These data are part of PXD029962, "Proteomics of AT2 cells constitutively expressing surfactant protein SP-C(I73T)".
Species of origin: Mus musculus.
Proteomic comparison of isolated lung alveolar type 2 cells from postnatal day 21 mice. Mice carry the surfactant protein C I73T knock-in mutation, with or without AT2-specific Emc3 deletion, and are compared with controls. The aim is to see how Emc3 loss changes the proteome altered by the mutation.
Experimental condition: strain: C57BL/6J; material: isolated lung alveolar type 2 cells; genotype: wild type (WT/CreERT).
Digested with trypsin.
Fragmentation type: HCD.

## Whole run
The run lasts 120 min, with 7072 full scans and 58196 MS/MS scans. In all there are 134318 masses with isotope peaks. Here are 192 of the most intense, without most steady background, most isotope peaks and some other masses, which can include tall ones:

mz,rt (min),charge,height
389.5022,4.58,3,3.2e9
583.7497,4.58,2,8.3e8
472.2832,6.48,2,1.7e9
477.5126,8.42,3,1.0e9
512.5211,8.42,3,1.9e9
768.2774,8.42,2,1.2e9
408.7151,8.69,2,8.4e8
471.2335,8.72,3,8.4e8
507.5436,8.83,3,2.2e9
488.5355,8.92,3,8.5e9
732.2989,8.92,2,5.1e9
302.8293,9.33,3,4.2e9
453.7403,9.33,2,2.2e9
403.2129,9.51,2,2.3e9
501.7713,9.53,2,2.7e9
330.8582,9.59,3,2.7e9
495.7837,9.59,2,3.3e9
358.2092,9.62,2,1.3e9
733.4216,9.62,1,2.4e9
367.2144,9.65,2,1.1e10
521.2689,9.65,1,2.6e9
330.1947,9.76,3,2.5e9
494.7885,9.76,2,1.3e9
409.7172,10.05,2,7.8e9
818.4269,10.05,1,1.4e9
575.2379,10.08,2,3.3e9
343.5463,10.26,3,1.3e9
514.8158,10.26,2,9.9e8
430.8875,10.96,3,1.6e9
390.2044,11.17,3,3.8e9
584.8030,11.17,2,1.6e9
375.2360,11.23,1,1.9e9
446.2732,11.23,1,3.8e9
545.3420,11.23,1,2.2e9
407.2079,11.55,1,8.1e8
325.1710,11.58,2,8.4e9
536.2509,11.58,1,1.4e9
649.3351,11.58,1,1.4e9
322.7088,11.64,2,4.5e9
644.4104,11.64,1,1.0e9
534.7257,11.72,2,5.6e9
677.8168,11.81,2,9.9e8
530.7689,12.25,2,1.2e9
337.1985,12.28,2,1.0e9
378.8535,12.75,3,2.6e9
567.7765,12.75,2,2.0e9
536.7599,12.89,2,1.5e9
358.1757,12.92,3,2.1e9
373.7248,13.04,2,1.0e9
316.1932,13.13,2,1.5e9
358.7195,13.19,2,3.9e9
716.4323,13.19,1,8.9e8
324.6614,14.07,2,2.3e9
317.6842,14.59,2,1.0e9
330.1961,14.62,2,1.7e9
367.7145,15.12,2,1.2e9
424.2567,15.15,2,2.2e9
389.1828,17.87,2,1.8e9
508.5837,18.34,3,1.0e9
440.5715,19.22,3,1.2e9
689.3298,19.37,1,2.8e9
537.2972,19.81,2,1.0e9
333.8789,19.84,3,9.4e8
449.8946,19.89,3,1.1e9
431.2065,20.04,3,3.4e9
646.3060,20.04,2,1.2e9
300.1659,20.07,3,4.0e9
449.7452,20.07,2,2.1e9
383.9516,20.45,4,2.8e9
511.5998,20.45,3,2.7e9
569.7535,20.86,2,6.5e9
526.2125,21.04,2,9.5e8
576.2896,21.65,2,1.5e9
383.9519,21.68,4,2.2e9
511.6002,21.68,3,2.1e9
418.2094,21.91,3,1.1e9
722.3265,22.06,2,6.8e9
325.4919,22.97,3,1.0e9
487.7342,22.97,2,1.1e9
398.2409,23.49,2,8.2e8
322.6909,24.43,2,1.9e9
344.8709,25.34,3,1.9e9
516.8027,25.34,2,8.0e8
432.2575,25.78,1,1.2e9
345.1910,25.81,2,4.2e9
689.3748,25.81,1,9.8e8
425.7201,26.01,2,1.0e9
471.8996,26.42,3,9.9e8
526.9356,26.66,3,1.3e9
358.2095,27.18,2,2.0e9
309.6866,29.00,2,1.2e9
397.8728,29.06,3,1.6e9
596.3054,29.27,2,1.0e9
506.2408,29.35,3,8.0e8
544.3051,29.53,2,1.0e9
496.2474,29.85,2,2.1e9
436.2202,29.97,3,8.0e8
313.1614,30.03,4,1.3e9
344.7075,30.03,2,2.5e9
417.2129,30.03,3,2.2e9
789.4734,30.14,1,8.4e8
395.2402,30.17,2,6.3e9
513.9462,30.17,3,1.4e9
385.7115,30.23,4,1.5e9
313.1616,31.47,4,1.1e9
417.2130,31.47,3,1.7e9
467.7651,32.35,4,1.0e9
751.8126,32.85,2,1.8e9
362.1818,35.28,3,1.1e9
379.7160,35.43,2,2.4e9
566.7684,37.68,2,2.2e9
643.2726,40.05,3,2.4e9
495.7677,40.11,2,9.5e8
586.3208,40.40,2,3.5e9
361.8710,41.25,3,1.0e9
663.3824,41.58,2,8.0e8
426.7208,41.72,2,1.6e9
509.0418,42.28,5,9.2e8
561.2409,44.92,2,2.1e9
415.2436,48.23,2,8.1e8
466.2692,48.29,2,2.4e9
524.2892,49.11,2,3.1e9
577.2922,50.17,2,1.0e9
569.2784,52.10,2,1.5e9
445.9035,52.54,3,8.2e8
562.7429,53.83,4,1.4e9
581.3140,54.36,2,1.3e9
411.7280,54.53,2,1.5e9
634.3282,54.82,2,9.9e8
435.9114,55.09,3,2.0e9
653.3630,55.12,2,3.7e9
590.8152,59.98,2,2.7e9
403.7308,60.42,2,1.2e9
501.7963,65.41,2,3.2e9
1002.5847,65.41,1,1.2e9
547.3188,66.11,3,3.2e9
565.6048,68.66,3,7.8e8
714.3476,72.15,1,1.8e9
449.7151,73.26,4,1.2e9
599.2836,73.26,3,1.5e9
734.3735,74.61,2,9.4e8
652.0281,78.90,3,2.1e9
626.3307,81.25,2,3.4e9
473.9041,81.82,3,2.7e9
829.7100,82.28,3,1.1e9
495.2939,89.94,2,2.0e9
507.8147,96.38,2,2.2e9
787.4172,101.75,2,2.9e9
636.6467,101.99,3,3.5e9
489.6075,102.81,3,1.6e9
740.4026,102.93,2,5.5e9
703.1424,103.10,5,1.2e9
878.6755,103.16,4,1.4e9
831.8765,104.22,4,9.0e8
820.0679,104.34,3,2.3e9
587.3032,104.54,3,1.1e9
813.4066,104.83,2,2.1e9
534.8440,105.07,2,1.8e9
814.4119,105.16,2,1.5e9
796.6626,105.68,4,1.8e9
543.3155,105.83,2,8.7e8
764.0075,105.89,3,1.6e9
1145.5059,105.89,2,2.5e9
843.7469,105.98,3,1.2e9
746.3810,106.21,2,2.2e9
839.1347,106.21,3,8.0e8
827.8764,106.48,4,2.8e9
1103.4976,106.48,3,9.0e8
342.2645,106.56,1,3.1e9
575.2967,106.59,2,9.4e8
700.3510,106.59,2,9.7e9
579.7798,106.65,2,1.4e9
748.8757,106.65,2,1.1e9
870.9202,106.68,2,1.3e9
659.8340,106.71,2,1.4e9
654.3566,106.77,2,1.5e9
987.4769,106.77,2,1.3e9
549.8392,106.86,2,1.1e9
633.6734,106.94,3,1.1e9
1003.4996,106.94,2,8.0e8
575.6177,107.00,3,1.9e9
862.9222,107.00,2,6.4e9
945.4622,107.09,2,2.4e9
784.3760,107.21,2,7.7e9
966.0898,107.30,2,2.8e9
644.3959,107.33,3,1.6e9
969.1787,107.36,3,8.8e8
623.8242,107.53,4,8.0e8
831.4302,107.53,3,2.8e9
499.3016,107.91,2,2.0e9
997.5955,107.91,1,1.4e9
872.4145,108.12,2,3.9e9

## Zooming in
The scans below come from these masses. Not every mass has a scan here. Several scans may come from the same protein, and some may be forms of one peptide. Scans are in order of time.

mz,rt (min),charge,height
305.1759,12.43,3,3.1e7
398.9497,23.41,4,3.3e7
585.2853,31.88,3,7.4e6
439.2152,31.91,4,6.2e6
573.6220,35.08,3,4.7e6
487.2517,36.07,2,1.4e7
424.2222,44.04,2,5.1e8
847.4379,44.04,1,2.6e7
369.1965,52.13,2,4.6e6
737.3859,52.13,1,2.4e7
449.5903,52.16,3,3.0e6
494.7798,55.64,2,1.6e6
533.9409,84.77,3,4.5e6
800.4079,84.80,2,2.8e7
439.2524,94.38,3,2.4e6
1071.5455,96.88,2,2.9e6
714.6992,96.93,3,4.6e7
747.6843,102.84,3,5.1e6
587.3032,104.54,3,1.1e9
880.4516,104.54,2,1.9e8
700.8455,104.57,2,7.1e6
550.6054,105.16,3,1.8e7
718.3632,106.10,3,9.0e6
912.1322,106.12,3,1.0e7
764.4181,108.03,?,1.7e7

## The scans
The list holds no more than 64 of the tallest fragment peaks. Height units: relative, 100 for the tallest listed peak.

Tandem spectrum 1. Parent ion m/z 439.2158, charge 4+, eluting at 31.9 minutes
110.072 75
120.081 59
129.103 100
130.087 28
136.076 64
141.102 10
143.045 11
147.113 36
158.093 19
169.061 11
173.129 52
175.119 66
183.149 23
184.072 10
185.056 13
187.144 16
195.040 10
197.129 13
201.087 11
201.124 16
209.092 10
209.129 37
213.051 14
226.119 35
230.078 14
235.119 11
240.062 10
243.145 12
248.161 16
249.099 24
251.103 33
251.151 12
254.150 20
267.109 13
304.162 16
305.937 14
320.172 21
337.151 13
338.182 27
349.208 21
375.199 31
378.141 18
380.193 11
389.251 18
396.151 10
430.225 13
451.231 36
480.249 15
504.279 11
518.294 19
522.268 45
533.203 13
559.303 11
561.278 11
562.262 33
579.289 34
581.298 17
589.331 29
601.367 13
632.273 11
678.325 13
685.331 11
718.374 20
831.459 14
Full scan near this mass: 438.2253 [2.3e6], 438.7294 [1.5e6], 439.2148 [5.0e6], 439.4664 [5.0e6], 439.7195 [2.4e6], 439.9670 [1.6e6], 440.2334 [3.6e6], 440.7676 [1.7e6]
Annotated peaks: y1 +K (147.113); y3 +NK (389.251); y4 +E (518.294); y5 +A (589.331); y6 +E (718.374); y7 +L (831.459); b2 +ND (230.078); y1-H2O (129.103); y1-NH3 (130.087); b2-NH3 (213.051); imm H (110.072)
Putative peptide: NDNAEEHLLEAENKK
Chance of being right: 99%
Source protein: B-cell receptor-associated protein 29 (Bcap29, Q61334)
Another precursor seems to contribute: C(+57.02)DKEVYFAER (3+), giving y1 (175.119); y2 (304.162); y3 (375.199); y4 (522.268); b4 (533.203); b5 (632.273); y5 (685.331)

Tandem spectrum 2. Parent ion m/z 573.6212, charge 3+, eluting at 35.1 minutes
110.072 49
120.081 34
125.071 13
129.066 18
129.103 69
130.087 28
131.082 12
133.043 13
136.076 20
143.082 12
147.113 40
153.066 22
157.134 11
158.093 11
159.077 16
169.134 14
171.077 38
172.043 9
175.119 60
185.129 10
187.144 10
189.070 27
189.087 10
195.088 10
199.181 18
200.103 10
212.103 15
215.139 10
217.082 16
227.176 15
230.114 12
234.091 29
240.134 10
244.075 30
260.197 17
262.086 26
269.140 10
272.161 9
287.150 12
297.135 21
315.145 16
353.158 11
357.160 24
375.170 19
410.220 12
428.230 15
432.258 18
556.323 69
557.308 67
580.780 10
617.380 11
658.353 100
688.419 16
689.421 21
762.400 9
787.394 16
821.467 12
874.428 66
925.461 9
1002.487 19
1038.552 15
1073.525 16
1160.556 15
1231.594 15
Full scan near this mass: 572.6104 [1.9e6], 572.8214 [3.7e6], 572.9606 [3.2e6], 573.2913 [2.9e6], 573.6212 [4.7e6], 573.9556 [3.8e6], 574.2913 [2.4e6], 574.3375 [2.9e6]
Annotated peaks: y1 +R (175.119); y3 +KE (432.258); y5 +PE (658.353); y6 +E (787.394); y7 +S (874.428); y8 +Q (1002.487); y9 +A (1073.525); y10 +S (1160.556); y10(2+) (580.780); y11 +A (1231.594); b2 +C(+57.02)T (262.086); b3 +L (375.170); y1-NH3 (158.093); b2-H2O (244.075); b3-H2O (357.160); a1 (133.043); a2 (234.091); internal ASA-H2O (212.103); internal ASA (230.114); internal LAS (272.161)
Putative peptide: C(+57.02)TLLASAQSEPEKER
Chance of being right: 99%
Source protein: U5 small nuclear ribonucleoprotein 200 kDa helicase (Snrnp200, Q6P4T2)

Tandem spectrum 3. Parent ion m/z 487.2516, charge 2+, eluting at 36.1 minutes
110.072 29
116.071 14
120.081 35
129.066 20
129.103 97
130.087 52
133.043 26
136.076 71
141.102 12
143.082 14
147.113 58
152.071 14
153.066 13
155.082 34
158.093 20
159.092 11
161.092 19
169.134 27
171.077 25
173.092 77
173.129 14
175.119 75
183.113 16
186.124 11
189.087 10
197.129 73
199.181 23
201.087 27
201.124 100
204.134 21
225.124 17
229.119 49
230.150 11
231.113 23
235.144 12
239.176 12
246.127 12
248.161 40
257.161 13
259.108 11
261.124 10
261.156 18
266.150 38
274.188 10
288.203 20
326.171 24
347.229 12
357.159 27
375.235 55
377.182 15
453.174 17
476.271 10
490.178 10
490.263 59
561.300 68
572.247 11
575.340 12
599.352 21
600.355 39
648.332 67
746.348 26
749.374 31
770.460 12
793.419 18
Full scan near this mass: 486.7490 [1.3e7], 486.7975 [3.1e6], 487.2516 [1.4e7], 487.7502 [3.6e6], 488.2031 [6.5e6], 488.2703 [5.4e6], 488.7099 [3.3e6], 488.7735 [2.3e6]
Annotated peaks: y1 +R (175.119); y2 +V (274.188); y3 +T (375.235); y4 +D (490.263); y5 +A (561.300); y6 +S (648.332); y7 +T (749.374); b2 +(-17.03)-QI (225.124); b3 +T (326.171); y1-NH3 (158.093); y2-NH3 (257.161); a2 (197.129)
Putative peptide: (-17.03)-QITSADTVR
Chance of being right: 99%
Source protein: Echinoderm microtubule-associated protein-like 2 (Eml2, Q7TNG5)

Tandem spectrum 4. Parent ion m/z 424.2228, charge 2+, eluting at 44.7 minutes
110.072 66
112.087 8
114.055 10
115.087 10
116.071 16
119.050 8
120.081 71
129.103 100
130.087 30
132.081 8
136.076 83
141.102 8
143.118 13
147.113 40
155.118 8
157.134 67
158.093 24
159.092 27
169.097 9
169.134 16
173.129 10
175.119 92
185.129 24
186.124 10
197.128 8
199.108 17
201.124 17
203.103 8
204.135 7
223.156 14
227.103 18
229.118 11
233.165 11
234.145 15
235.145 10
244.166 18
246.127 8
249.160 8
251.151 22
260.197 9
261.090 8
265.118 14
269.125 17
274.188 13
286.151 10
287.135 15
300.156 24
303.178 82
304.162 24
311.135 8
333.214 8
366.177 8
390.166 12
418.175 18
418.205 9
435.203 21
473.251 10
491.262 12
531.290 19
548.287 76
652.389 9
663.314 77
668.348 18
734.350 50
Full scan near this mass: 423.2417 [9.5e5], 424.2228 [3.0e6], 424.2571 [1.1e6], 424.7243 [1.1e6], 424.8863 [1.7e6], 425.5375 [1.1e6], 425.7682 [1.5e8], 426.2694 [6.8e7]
Annotated peaks: y1 +R (175.119); y2 +E (304.162); y3 +M (435.203); y4 +L (548.287); y5 +D (663.314); y6 +A (734.350); b2 +LA (185.129); b3 +D (300.156); y1-NH3 (158.093); y2-H2O (286.151); y2-NH3 (287.135); y3-NH3 (418.175); a2 (157.134); imm R-NH3 (112.087)
Putative peptide: LADLMER
Chance of being right: 99%
Source protein: Aldehyde dehydrogenase 1A1 (Aldh1a1, P24549) (or a close relative)

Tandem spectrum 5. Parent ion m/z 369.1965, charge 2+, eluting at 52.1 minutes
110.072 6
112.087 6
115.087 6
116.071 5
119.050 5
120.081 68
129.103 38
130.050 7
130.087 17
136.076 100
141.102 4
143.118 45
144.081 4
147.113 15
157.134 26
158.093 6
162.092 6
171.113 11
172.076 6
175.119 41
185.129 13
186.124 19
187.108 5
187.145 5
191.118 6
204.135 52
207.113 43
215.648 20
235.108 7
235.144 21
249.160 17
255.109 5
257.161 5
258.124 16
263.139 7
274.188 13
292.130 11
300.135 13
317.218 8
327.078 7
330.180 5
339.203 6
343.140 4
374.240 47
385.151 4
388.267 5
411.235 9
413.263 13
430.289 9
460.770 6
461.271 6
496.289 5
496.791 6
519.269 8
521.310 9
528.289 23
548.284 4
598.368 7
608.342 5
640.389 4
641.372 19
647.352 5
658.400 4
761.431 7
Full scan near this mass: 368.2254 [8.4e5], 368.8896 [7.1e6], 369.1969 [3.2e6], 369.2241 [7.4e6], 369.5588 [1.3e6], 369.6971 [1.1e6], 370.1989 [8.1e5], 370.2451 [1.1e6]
Annotated peaks: y1 +K (147.113); y2 +G (204.135); y3 +I (317.218); y4 +G (374.240); y5 +F (521.310); y6 +S (608.342); b1 +(+42.01)-S (130.050); y1-H2O (129.103); y1-NH3 (130.087); y2-H2O (186.124); y2-NH3 (187.108); internal SFG (292.130); imm F (120.081)
Putative peptide: (+42.01)-SSFGIGK
Chance of being right: 99%
Source protein: Echinoderm microtubule-associated protein-like 2 (Eml2, Q7TNG5)

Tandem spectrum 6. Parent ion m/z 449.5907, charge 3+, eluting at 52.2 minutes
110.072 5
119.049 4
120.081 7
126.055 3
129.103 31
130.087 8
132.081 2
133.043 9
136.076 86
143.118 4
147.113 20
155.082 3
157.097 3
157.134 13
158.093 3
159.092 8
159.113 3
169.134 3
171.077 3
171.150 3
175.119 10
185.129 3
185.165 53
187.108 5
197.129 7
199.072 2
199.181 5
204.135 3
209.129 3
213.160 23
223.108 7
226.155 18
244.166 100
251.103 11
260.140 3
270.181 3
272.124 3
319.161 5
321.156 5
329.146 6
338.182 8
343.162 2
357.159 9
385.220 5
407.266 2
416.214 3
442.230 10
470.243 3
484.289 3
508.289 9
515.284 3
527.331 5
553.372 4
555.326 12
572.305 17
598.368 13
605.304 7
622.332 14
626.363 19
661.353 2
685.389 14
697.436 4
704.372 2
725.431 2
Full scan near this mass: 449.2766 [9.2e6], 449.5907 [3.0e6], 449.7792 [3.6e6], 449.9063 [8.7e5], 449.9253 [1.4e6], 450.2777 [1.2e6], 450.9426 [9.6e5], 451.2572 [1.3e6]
Annotated peaks: y1 +R (175.119); y2 +Y (338.182); y4 +GL (508.289); y5 +N (622.332); b3 +LRD (385.220); b4 +V (484.289); b5 +A (555.326); b6 +A (626.363); b7 +V (725.431); y1-NH3 (158.093); y2-NH3 (321.156); y5-NH3 (605.304); y6-NH3 (704.372); a5 (527.331); a6 (598.368); a7 (697.436); imm Y (136.076)
Putative peptide: LRDVAAVNGLYR
Chance of being right: 99%
Source protein: ER membrane protein complex subunit 10 (Emc10, Q3TAS6)

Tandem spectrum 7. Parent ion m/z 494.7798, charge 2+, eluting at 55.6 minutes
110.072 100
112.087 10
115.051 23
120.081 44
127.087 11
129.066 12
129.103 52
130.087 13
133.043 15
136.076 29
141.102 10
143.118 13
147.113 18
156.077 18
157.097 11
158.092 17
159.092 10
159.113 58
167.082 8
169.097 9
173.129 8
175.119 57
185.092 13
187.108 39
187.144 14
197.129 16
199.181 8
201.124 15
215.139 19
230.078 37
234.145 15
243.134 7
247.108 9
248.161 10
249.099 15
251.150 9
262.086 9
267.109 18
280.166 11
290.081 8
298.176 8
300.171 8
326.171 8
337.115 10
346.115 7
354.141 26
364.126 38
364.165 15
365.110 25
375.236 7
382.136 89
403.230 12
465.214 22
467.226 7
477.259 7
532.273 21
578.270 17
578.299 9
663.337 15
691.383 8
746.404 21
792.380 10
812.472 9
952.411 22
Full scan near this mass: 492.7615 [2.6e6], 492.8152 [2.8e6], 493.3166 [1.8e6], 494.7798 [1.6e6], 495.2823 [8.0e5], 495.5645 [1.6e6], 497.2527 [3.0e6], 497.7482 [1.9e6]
Annotated peaks: y1 +K (147.113); y3 +C(+57.02)G (364.165); y4 +T (465.214); y5 +I (578.299); y6 +L (691.383); b2 +PS (185.092); b3 +L (298.176); y1-H2O (129.103); y1-NH3 (130.087); y2-NH3 (187.108); b2-H2O (167.082); b3-H2O (280.166); a2 (157.097); imm C(cam) (133.043)
Putative peptide: PSLLITC(+57.02)GK
Chance of being right: 90%
Source protein: Echinoderm microtubule-associated protein-like 2 (Eml2, Q7TNG5)

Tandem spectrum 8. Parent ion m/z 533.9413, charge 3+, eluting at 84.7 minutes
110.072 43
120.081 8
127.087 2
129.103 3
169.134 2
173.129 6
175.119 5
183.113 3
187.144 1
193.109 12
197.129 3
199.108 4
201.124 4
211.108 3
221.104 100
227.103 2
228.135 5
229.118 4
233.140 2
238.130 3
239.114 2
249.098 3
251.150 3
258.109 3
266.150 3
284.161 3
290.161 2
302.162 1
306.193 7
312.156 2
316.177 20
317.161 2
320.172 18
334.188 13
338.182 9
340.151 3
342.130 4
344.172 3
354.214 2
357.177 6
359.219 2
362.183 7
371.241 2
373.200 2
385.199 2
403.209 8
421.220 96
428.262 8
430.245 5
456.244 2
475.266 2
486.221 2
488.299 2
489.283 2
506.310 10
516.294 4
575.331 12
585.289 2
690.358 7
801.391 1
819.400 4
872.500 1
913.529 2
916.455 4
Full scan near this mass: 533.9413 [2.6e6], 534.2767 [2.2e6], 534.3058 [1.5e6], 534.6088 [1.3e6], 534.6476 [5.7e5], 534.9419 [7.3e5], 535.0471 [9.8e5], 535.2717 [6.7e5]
Annotated peaks: y1 +R (175.119); y3 +PV (371.241); y4 +G (428.262); y5 +F (575.331); y6 +D (690.358); y7 +E (819.400); y8 +P (916.455); b2 +VQ (228.135); b3 +E (357.177); b4 +V (456.244); b5 +E (585.289); y3-NH3 (354.214); y7-H2O (801.391); b2-NH3 (211.108); b3-NH3 (340.151); imm F (120.081)
Putative peptide: VQEVEVPEDFGPVR
Chance of being right: 90%
Source protein: Echinoderm microtubule-associated protein-like 2 (Eml2, Q7TNG5)

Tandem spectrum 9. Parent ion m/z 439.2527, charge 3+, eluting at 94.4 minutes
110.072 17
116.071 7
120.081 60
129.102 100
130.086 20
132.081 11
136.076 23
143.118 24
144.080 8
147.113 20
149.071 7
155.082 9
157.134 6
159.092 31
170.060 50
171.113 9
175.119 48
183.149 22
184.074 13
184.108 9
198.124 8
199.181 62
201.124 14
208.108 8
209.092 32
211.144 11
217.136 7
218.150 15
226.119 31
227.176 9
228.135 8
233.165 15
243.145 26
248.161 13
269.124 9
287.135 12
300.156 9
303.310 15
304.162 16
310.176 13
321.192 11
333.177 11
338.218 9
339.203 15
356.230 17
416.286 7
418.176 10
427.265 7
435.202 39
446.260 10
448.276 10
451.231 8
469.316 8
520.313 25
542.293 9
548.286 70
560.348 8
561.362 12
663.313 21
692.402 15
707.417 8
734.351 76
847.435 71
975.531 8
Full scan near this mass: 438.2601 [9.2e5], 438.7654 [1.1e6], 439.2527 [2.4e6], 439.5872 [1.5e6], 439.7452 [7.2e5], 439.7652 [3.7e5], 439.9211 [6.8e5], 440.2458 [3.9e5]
Against scan 4, the neutral mass is about 468.31 Da heavier. Shared peaks include that scan's y1, y2, y3, y4, y5 and y6.
Annotated peaks: y1 +R (175.119); y2 +E (304.162); y3 +M (435.202); y4 +L (548.286); y5 +D (663.313); y6 +A (734.351); y7 +L (847.435); y8 +K (975.531); b2 +LL (227.176); b4 +NK (469.316); y2-NH3 (287.135); y3-NH3 (418.176); a2 (199.181); internal LAD (300.156); internal LNK (356.230); internal NKLA (427.265)
Putative peptide: LLNKLADLMER
Chance of being right: 99%
Source protein: Aldehyde dehydrogenase 1A1 (Aldh1a1, P24549) (or a close relative)

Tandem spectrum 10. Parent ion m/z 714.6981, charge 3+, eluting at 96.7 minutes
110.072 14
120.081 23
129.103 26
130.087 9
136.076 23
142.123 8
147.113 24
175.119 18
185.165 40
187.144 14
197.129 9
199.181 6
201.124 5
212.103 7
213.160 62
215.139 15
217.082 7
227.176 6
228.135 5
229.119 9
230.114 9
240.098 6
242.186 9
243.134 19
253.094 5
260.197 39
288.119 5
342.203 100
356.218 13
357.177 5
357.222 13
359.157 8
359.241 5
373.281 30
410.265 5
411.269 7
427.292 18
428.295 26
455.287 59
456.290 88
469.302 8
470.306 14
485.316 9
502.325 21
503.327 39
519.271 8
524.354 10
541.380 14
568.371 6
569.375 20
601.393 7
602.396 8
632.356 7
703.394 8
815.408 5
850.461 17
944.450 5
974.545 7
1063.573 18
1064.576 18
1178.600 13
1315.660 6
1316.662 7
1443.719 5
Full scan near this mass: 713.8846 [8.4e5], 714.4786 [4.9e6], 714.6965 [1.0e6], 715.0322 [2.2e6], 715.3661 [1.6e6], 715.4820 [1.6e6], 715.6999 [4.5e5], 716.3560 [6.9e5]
Annotated peaks: y1 +R (175.119); y3 +AL (359.241); y4 +C(+57.02) (519.271); y5 +L (632.356); y6 +A (703.394); y7 +F (850.461); y10 +GGV (1063.573); y11 +D (1178.600); y12 +H (1315.660); y14 +GA (1443.719); b2 +IT (215.139); b2-H2O (197.129); a2 (187.144); imm H (110.072); imm F (120.081); y10 isotope (1064.576); y12 isotope (1316.662)
Putative peptide: ITQEVQGAHDGGVFALC(+57.02)ALR
Chance of being right: 99%
Source protein: Echinoderm microtubule-associated protein-like 2 (Eml2, Q7TNG5)

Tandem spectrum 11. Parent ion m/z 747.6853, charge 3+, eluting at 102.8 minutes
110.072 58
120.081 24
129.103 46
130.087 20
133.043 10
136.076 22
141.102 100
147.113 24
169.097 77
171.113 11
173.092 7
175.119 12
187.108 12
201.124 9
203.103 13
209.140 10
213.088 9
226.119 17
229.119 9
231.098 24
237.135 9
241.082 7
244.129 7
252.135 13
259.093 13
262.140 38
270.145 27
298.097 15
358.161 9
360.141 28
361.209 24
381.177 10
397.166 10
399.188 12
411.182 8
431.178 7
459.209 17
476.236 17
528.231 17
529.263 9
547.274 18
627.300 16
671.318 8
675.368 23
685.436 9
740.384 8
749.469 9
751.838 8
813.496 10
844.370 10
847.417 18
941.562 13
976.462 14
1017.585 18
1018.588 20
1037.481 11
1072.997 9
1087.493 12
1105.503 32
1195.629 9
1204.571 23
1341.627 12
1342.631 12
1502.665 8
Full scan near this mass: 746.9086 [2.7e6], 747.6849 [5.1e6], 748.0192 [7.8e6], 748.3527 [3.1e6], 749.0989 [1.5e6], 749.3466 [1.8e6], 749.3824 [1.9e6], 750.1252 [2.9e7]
Annotated peaks: y1 +K (147.113); y2 +D (262.140); y3 +V (361.209); y4 +D (476.236); y5 +A (547.274); y6 +K (675.368); y8 +GD (847.417); y9 +E (976.462); y10 +E (1105.503); y11 +V (1204.571); y12 +H (1341.627); y12(2+) (671.318); b2 +PA (169.097); b3 +T (270.145); b4 +E (399.188); b5 +E (528.231); b6 +V (627.300); b7 +I (740.384); b9 +C(+57.02)H (1037.481); y1-H2O (129.103); y1-NH3 (130.087); y2-H2O (244.129); y4-NH3 (459.209); y5-H2O (529.263); y10-H2O (1087.493); b3-H2O (252.135); b4-H2O (381.177); a2 (141.102); internal AT (173.092); internal EV-CO (201.124); internal TE-CO (203.103); internal HV-CO (209.140); internal TE-H2O (213.088); internal EV (229.119); internal TE (231.098); internal HV (237.135); internal EE-H2O (241.082); internal EE (259.093); internal C(+57.02)H (298.097); internal EEV (358.161); internal TEE (360.141); internal C(+57.02)HV (397.166); internal IC(+57.02)H (411.182); internal ATEE (431.178); imm H (110.072); imm C(cam) (133.043); y12 isotope (1342.631)
Putative peptide: PATEEVIC(+57.02)HVEEGDKADVDK
Chance of being right: 99%
Source protein: Aldehyde dehydrogenase 1A1 (Aldh1a1, P24549) (or a close relative)

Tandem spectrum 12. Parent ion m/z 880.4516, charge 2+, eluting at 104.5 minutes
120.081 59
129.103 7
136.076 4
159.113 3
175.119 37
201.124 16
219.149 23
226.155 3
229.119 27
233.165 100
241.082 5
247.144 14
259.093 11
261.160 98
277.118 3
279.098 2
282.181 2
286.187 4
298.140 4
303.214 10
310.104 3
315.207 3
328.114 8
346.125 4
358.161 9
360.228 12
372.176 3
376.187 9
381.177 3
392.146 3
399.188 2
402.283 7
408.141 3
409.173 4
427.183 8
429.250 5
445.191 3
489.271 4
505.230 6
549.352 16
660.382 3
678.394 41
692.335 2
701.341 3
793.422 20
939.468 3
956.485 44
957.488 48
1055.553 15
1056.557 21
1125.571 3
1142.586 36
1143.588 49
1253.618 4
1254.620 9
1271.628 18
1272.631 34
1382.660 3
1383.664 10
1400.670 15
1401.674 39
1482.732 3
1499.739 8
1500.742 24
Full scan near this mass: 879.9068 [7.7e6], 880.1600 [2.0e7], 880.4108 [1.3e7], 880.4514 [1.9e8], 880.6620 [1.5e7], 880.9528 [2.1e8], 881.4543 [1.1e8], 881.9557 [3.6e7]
Annotated peaks: y1 +R (175.119); y2 +K (303.214); y3 +V (402.283); y4 +F (549.352); y5 +E (678.394); y6 +D (793.422); y7 +Y (956.485); y8 +V (1055.553); y9 +S (1142.586); y10 +E (1271.628); y11 +E (1400.670); y12 +V (1499.739); b2 +IF (261.160); b3 +V (360.228); b4 +E (489.271); y2-NH3 (286.187); y5-H2O (660.382); y10-H2O (1253.618); y11-H2O (1382.660); a2 (233.165); internal VE-CO (201.124); internal FV-CO (219.149); internal VE (229.119); internal EE-H2O (241.082); internal FV (247.144); internal EE (259.093); internal EF (277.118); internal YD (279.098); internal EES-H2O (328.114); internal EES (346.125); internal VEE (358.161); internal FVE (376.187); internal DEF (392.146); internal YDE (408.141); internal VEES (445.191); internal FVEE (505.230); imm F (120.081); imm Y (136.076); y7 isotope (957.488); y9 isotope (1143.588)
Putative peptide: IFVEESVYDEFVKR
Chance of being right: 99%
Source protein: Aldehyde dehydrogenase 1A1 (Aldh1a1, P24549)

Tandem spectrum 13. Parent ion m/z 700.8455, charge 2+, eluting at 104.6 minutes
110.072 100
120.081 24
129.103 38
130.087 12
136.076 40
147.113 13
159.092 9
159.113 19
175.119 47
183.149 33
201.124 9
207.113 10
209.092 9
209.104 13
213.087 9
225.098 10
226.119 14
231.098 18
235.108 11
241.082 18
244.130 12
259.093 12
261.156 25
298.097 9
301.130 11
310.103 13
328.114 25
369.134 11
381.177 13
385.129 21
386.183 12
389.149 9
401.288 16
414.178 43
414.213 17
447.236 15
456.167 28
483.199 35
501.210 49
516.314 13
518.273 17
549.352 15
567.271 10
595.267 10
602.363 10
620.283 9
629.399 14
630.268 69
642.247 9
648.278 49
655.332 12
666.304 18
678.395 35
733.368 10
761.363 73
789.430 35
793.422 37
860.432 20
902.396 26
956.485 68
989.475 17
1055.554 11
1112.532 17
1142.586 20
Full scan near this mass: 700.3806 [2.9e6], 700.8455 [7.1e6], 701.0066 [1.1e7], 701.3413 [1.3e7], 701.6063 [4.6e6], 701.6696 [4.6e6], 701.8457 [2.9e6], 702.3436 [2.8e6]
Compared with scan 12, this peptide measures about 359.21 Da lighter. The peaks in common include scan 12's y1, y4, y5, y6, y7, y8 and y9.
Annotated peaks: y1 +R (175.119); y4 +FVK (549.352); y5 +E (678.395); y6 +D (793.422); y7 +Y (956.485); y8 +V (1055.554); y9 +S (1142.586); b2 +EE (259.093); b2-H2O (241.082); b3-H2O (328.114); a2 (231.098); imm F (120.081); imm Y (136.076)
Putative peptide: EESVYDEFVKR
Chance of being right: 90%
Source protein: Aldehyde dehydrogenase 1A1 (Aldh1a1, P24549)

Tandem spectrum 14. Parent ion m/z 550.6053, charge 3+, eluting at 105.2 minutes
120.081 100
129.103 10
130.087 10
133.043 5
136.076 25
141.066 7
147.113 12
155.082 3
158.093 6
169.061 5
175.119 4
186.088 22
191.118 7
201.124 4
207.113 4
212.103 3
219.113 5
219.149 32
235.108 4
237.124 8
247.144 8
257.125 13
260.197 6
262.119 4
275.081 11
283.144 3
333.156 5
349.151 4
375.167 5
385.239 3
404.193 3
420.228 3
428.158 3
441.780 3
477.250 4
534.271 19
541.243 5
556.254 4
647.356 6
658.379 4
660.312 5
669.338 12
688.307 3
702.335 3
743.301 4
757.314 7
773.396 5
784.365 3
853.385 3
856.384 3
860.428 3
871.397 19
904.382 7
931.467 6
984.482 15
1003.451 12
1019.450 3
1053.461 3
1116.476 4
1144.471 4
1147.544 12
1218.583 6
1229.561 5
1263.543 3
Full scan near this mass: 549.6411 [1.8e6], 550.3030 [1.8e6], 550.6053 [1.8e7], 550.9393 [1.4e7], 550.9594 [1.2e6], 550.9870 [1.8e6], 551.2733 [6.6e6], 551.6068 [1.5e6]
Annotated peaks: y1 +K (147.113); y2 +I (260.197); y3 +C(+57.02) (420.228); y4 +G (477.250); y5 +G (534.271); y6 +L (647.356); y7 +D(+21.98) (784.365); y8 +S (871.397); y9 +L (984.482); y10 +Y (1147.544); y11 +A (1218.583); y13(2+) +AN (702.335); b2 +VF (247.144); b9 (1003.451); y1-H2O (129.103); y1-NH3 (130.087); y8-H2O (853.385); a2 (219.149); internal AN-CO (158.093); internal AN (186.088); internal FA-CO (191.118); internal LS (201.124); internal AY-CO (207.113); internal FA (219.113); internal AY (235.108); internal ANA (257.125); internal GGC(+57.02) (275.081); internal FAN (333.156); internal NAY (349.151); internal FANA (404.193); imm F (120.081); imm C(cam) (133.043); imm Y (136.076)
Putative peptide: VFANAYLSDLGGC(+57.02)IK with a sodium ion in place of a proton (+21.982 Da); the site is not settled
Chance of being right: 90%
Source protein: Aldehyde dehydrogenase 1A1 (Aldh1a1, P24549)

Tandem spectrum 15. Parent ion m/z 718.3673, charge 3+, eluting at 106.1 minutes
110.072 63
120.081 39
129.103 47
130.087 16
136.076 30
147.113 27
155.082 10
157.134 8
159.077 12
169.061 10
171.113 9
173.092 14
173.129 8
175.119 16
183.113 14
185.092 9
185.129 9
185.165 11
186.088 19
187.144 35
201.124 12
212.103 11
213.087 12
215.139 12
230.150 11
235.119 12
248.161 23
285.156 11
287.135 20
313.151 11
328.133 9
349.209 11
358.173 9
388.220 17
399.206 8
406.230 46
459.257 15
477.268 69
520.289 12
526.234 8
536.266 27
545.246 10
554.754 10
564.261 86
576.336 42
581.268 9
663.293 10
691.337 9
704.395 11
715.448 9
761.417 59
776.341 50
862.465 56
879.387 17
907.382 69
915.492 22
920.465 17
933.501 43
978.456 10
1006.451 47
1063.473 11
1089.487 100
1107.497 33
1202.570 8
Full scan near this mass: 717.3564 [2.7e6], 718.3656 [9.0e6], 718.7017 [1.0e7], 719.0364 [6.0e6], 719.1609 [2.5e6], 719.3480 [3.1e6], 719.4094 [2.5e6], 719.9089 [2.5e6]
Annotated peaks: y1 +K (147.113); y2 +T (248.161); y3 +T (349.209); y4 +G (406.230); y5 +A (477.268); y6 +V (576.336); y7 +Q (704.395); y8 +G (761.417); y9 +T (862.465); y10 +A (933.501); b3 +C(+39.99)LA (328.133); b5 +VH (564.261); b7 +PD (776.341); b8 +M (907.382); b9 +V (1006.451); b10 +T (1107.497); y1-H2O (129.103); y1-NH3 (130.087); y2-H2O (230.150); y4-H2O (388.220); y5-H2O (459.257); y10-H2O (915.492); b10-H2O (1089.487); b10-H2O(2+) (545.246); b11-H2O (1202.570); a5 (536.266); a8 (879.387); a9 (978.456); internal AT-H2O (155.082); internal LA-CO (157.134); internal TG (159.077); internal AV (171.113); internal AT (173.092); internal VT-CO (173.129); internal VT-H2O (183.113); internal PD-CO (185.092); internal LA (185.129); internal GQ (186.088); internal TI-CO (187.144); internal VT (201.124); internal PD (213.087); internal TI (215.139); internal HP (235.119); internal GQV (285.156); internal TGQ (287.135); internal ATGQ (358.173); imm H (110.072)
Putative peptide: C(+39.99)LAVHPDMVTIATGQVAGTTK
Chance of being right: 70%
Source protein: Echinoderm microtubule-associated protein-like 2 (Eml2, Q7TNG5), if the peptide is right

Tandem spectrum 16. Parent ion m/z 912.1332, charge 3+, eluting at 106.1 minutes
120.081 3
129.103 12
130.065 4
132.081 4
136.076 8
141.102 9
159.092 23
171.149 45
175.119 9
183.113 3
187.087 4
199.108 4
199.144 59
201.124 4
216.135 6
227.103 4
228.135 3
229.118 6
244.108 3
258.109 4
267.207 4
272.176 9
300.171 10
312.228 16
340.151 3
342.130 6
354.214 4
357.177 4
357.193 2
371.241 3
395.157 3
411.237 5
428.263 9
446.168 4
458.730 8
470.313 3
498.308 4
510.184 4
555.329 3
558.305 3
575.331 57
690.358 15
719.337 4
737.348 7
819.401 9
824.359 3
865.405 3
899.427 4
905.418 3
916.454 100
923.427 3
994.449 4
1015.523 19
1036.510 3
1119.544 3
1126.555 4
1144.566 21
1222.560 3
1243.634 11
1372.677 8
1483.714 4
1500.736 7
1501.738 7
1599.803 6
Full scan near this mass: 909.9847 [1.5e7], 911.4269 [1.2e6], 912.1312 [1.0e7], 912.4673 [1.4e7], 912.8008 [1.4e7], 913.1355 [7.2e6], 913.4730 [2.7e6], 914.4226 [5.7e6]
Relative to scan 8, this peptide measures about 1134.58 Da heavier. Shared peaks include that scan's y1, y3, y4, y5, y6, y7 and y8.
Annotated peaks: y1 +R (175.119); y3 +PV (371.241); y4 +G (428.263); y5 +F (575.331); y6 +D (690.358); y7 +E (819.401); y8 +P (916.454); y8(2+) (458.730); y9 +V (1015.523); y10 +E (1144.566); y11 +V (1243.634); y12 +E (1372.677); y13 +Q (1500.736); y14 +V (1599.803); b2 +VV (199.144); b3 +L (312.228); b4 +W (498.308); b5 +G (555.329); y3-NH3 (354.214); y4-NH3 (411.237); y5-NH3 (558.305); y8-NH3 (899.427); y10-H2O (1126.555); y13-NH3 (1483.714); a2 (171.149); a4 (470.313); internal PE-CO (199.108); internal EV-CO (201.124); internal SK (216.135); internal PE (227.103); internal VQ (228.135); internal EV (229.118); internal WG (244.108); internal QE (258.109); internal LW-CO (272.176); internal LW (300.171); internal PED (342.130); internal VQE (357.177); internal LWG (357.193); internal WGSD (446.168); imm F (120.081); imm Y (136.076); imm W (159.092); y13 isotope (1501.738)
Putative peptide: VVLWGSDYSKVQEVEVPEDFGPVR
Chance of being right: 99%
Source protein: Echinoderm microtubule-associated protein-like 2 (Eml2, Q7TNG5)

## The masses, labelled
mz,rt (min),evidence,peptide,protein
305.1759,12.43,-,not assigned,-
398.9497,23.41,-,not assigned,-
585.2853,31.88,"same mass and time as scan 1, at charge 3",NDNAEEHLLEAENKK,Bcap29
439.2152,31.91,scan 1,NDNAEEHLLEAENKK,Bcap29
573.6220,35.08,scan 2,C(+57.02)TLLASAQSEPEKER,Snrnp200
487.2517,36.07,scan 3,(-17.03)-QITSADTVR,Eml2
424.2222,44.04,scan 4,LADLMER,Aldh1a1 (or a close relative)
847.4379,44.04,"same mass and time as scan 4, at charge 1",LADLMER,Aldh1a1 (or a close relative)
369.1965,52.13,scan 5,(+42.01)-SSFGIGK,Eml2
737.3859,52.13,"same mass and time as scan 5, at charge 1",(+42.01)-SSFGIGK,Eml2
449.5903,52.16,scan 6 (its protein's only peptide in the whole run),LRDVAAVNGLYR,Emc10 (rests on one peptide)
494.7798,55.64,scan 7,PSLLITC(+57.02)GK,Eml2
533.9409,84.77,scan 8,VQEVEVPEDFGPVR,Eml2
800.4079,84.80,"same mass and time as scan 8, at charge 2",VQEVEVPEDFGPVR,Eml2
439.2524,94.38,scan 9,LLNKLADLMER,Aldh1a1 (or a close relative)
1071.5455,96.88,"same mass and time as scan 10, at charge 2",ITQEVQGAHDGGVFALC(+57.02)ALR,Eml2
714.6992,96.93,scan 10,ITQEVQGAHDGGVFALC(+57.02)ALR,Eml2
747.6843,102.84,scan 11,PATEEVIC(+57.02)HVEEGDKADVDK,Aldh1a1 (or a close relative)
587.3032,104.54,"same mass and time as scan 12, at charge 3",IFVEESVYDEFVKR,Aldh1a1
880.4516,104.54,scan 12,IFVEESVYDEFVKR,Aldh1a1
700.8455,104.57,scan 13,EESVYDEFVKR,Aldh1a1
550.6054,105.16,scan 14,"VFANAYLSDLGGC(+57.02)IK and a sodium ion in place of a proton (+21.982 Da), position not fixed by the fragments",Aldh1a1
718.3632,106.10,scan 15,C(+39.99)LAVHPDMVTIATGQVAGTTK (uncertain),"Eml2, if the peptide is right"
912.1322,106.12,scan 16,VVLWGSDYSKVQEVEVPEDFGPVR,Eml2
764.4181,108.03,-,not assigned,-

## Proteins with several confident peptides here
- Scans 3, 5, 7, 8, 10 and 16: 6 peptides of Echinoderm microtubule-associated protein-like 2 (Eml2, Q7TNG5). These scans cover residues 2-8, 218-226, 285-304, 318-341 and 540-548 of its 649 residues. Scan 15 may belong here too.
- Scans 4, 9, 11, 12, 13 and 14: 6 peptides of Aldehyde dehydrogenase 1A1 (Aldh1a1, P24549). These scans cover residues 43-62, 88-98, 114-128 and 309-322 of its 501 residues. 3 of the peptides could also come from a close relative.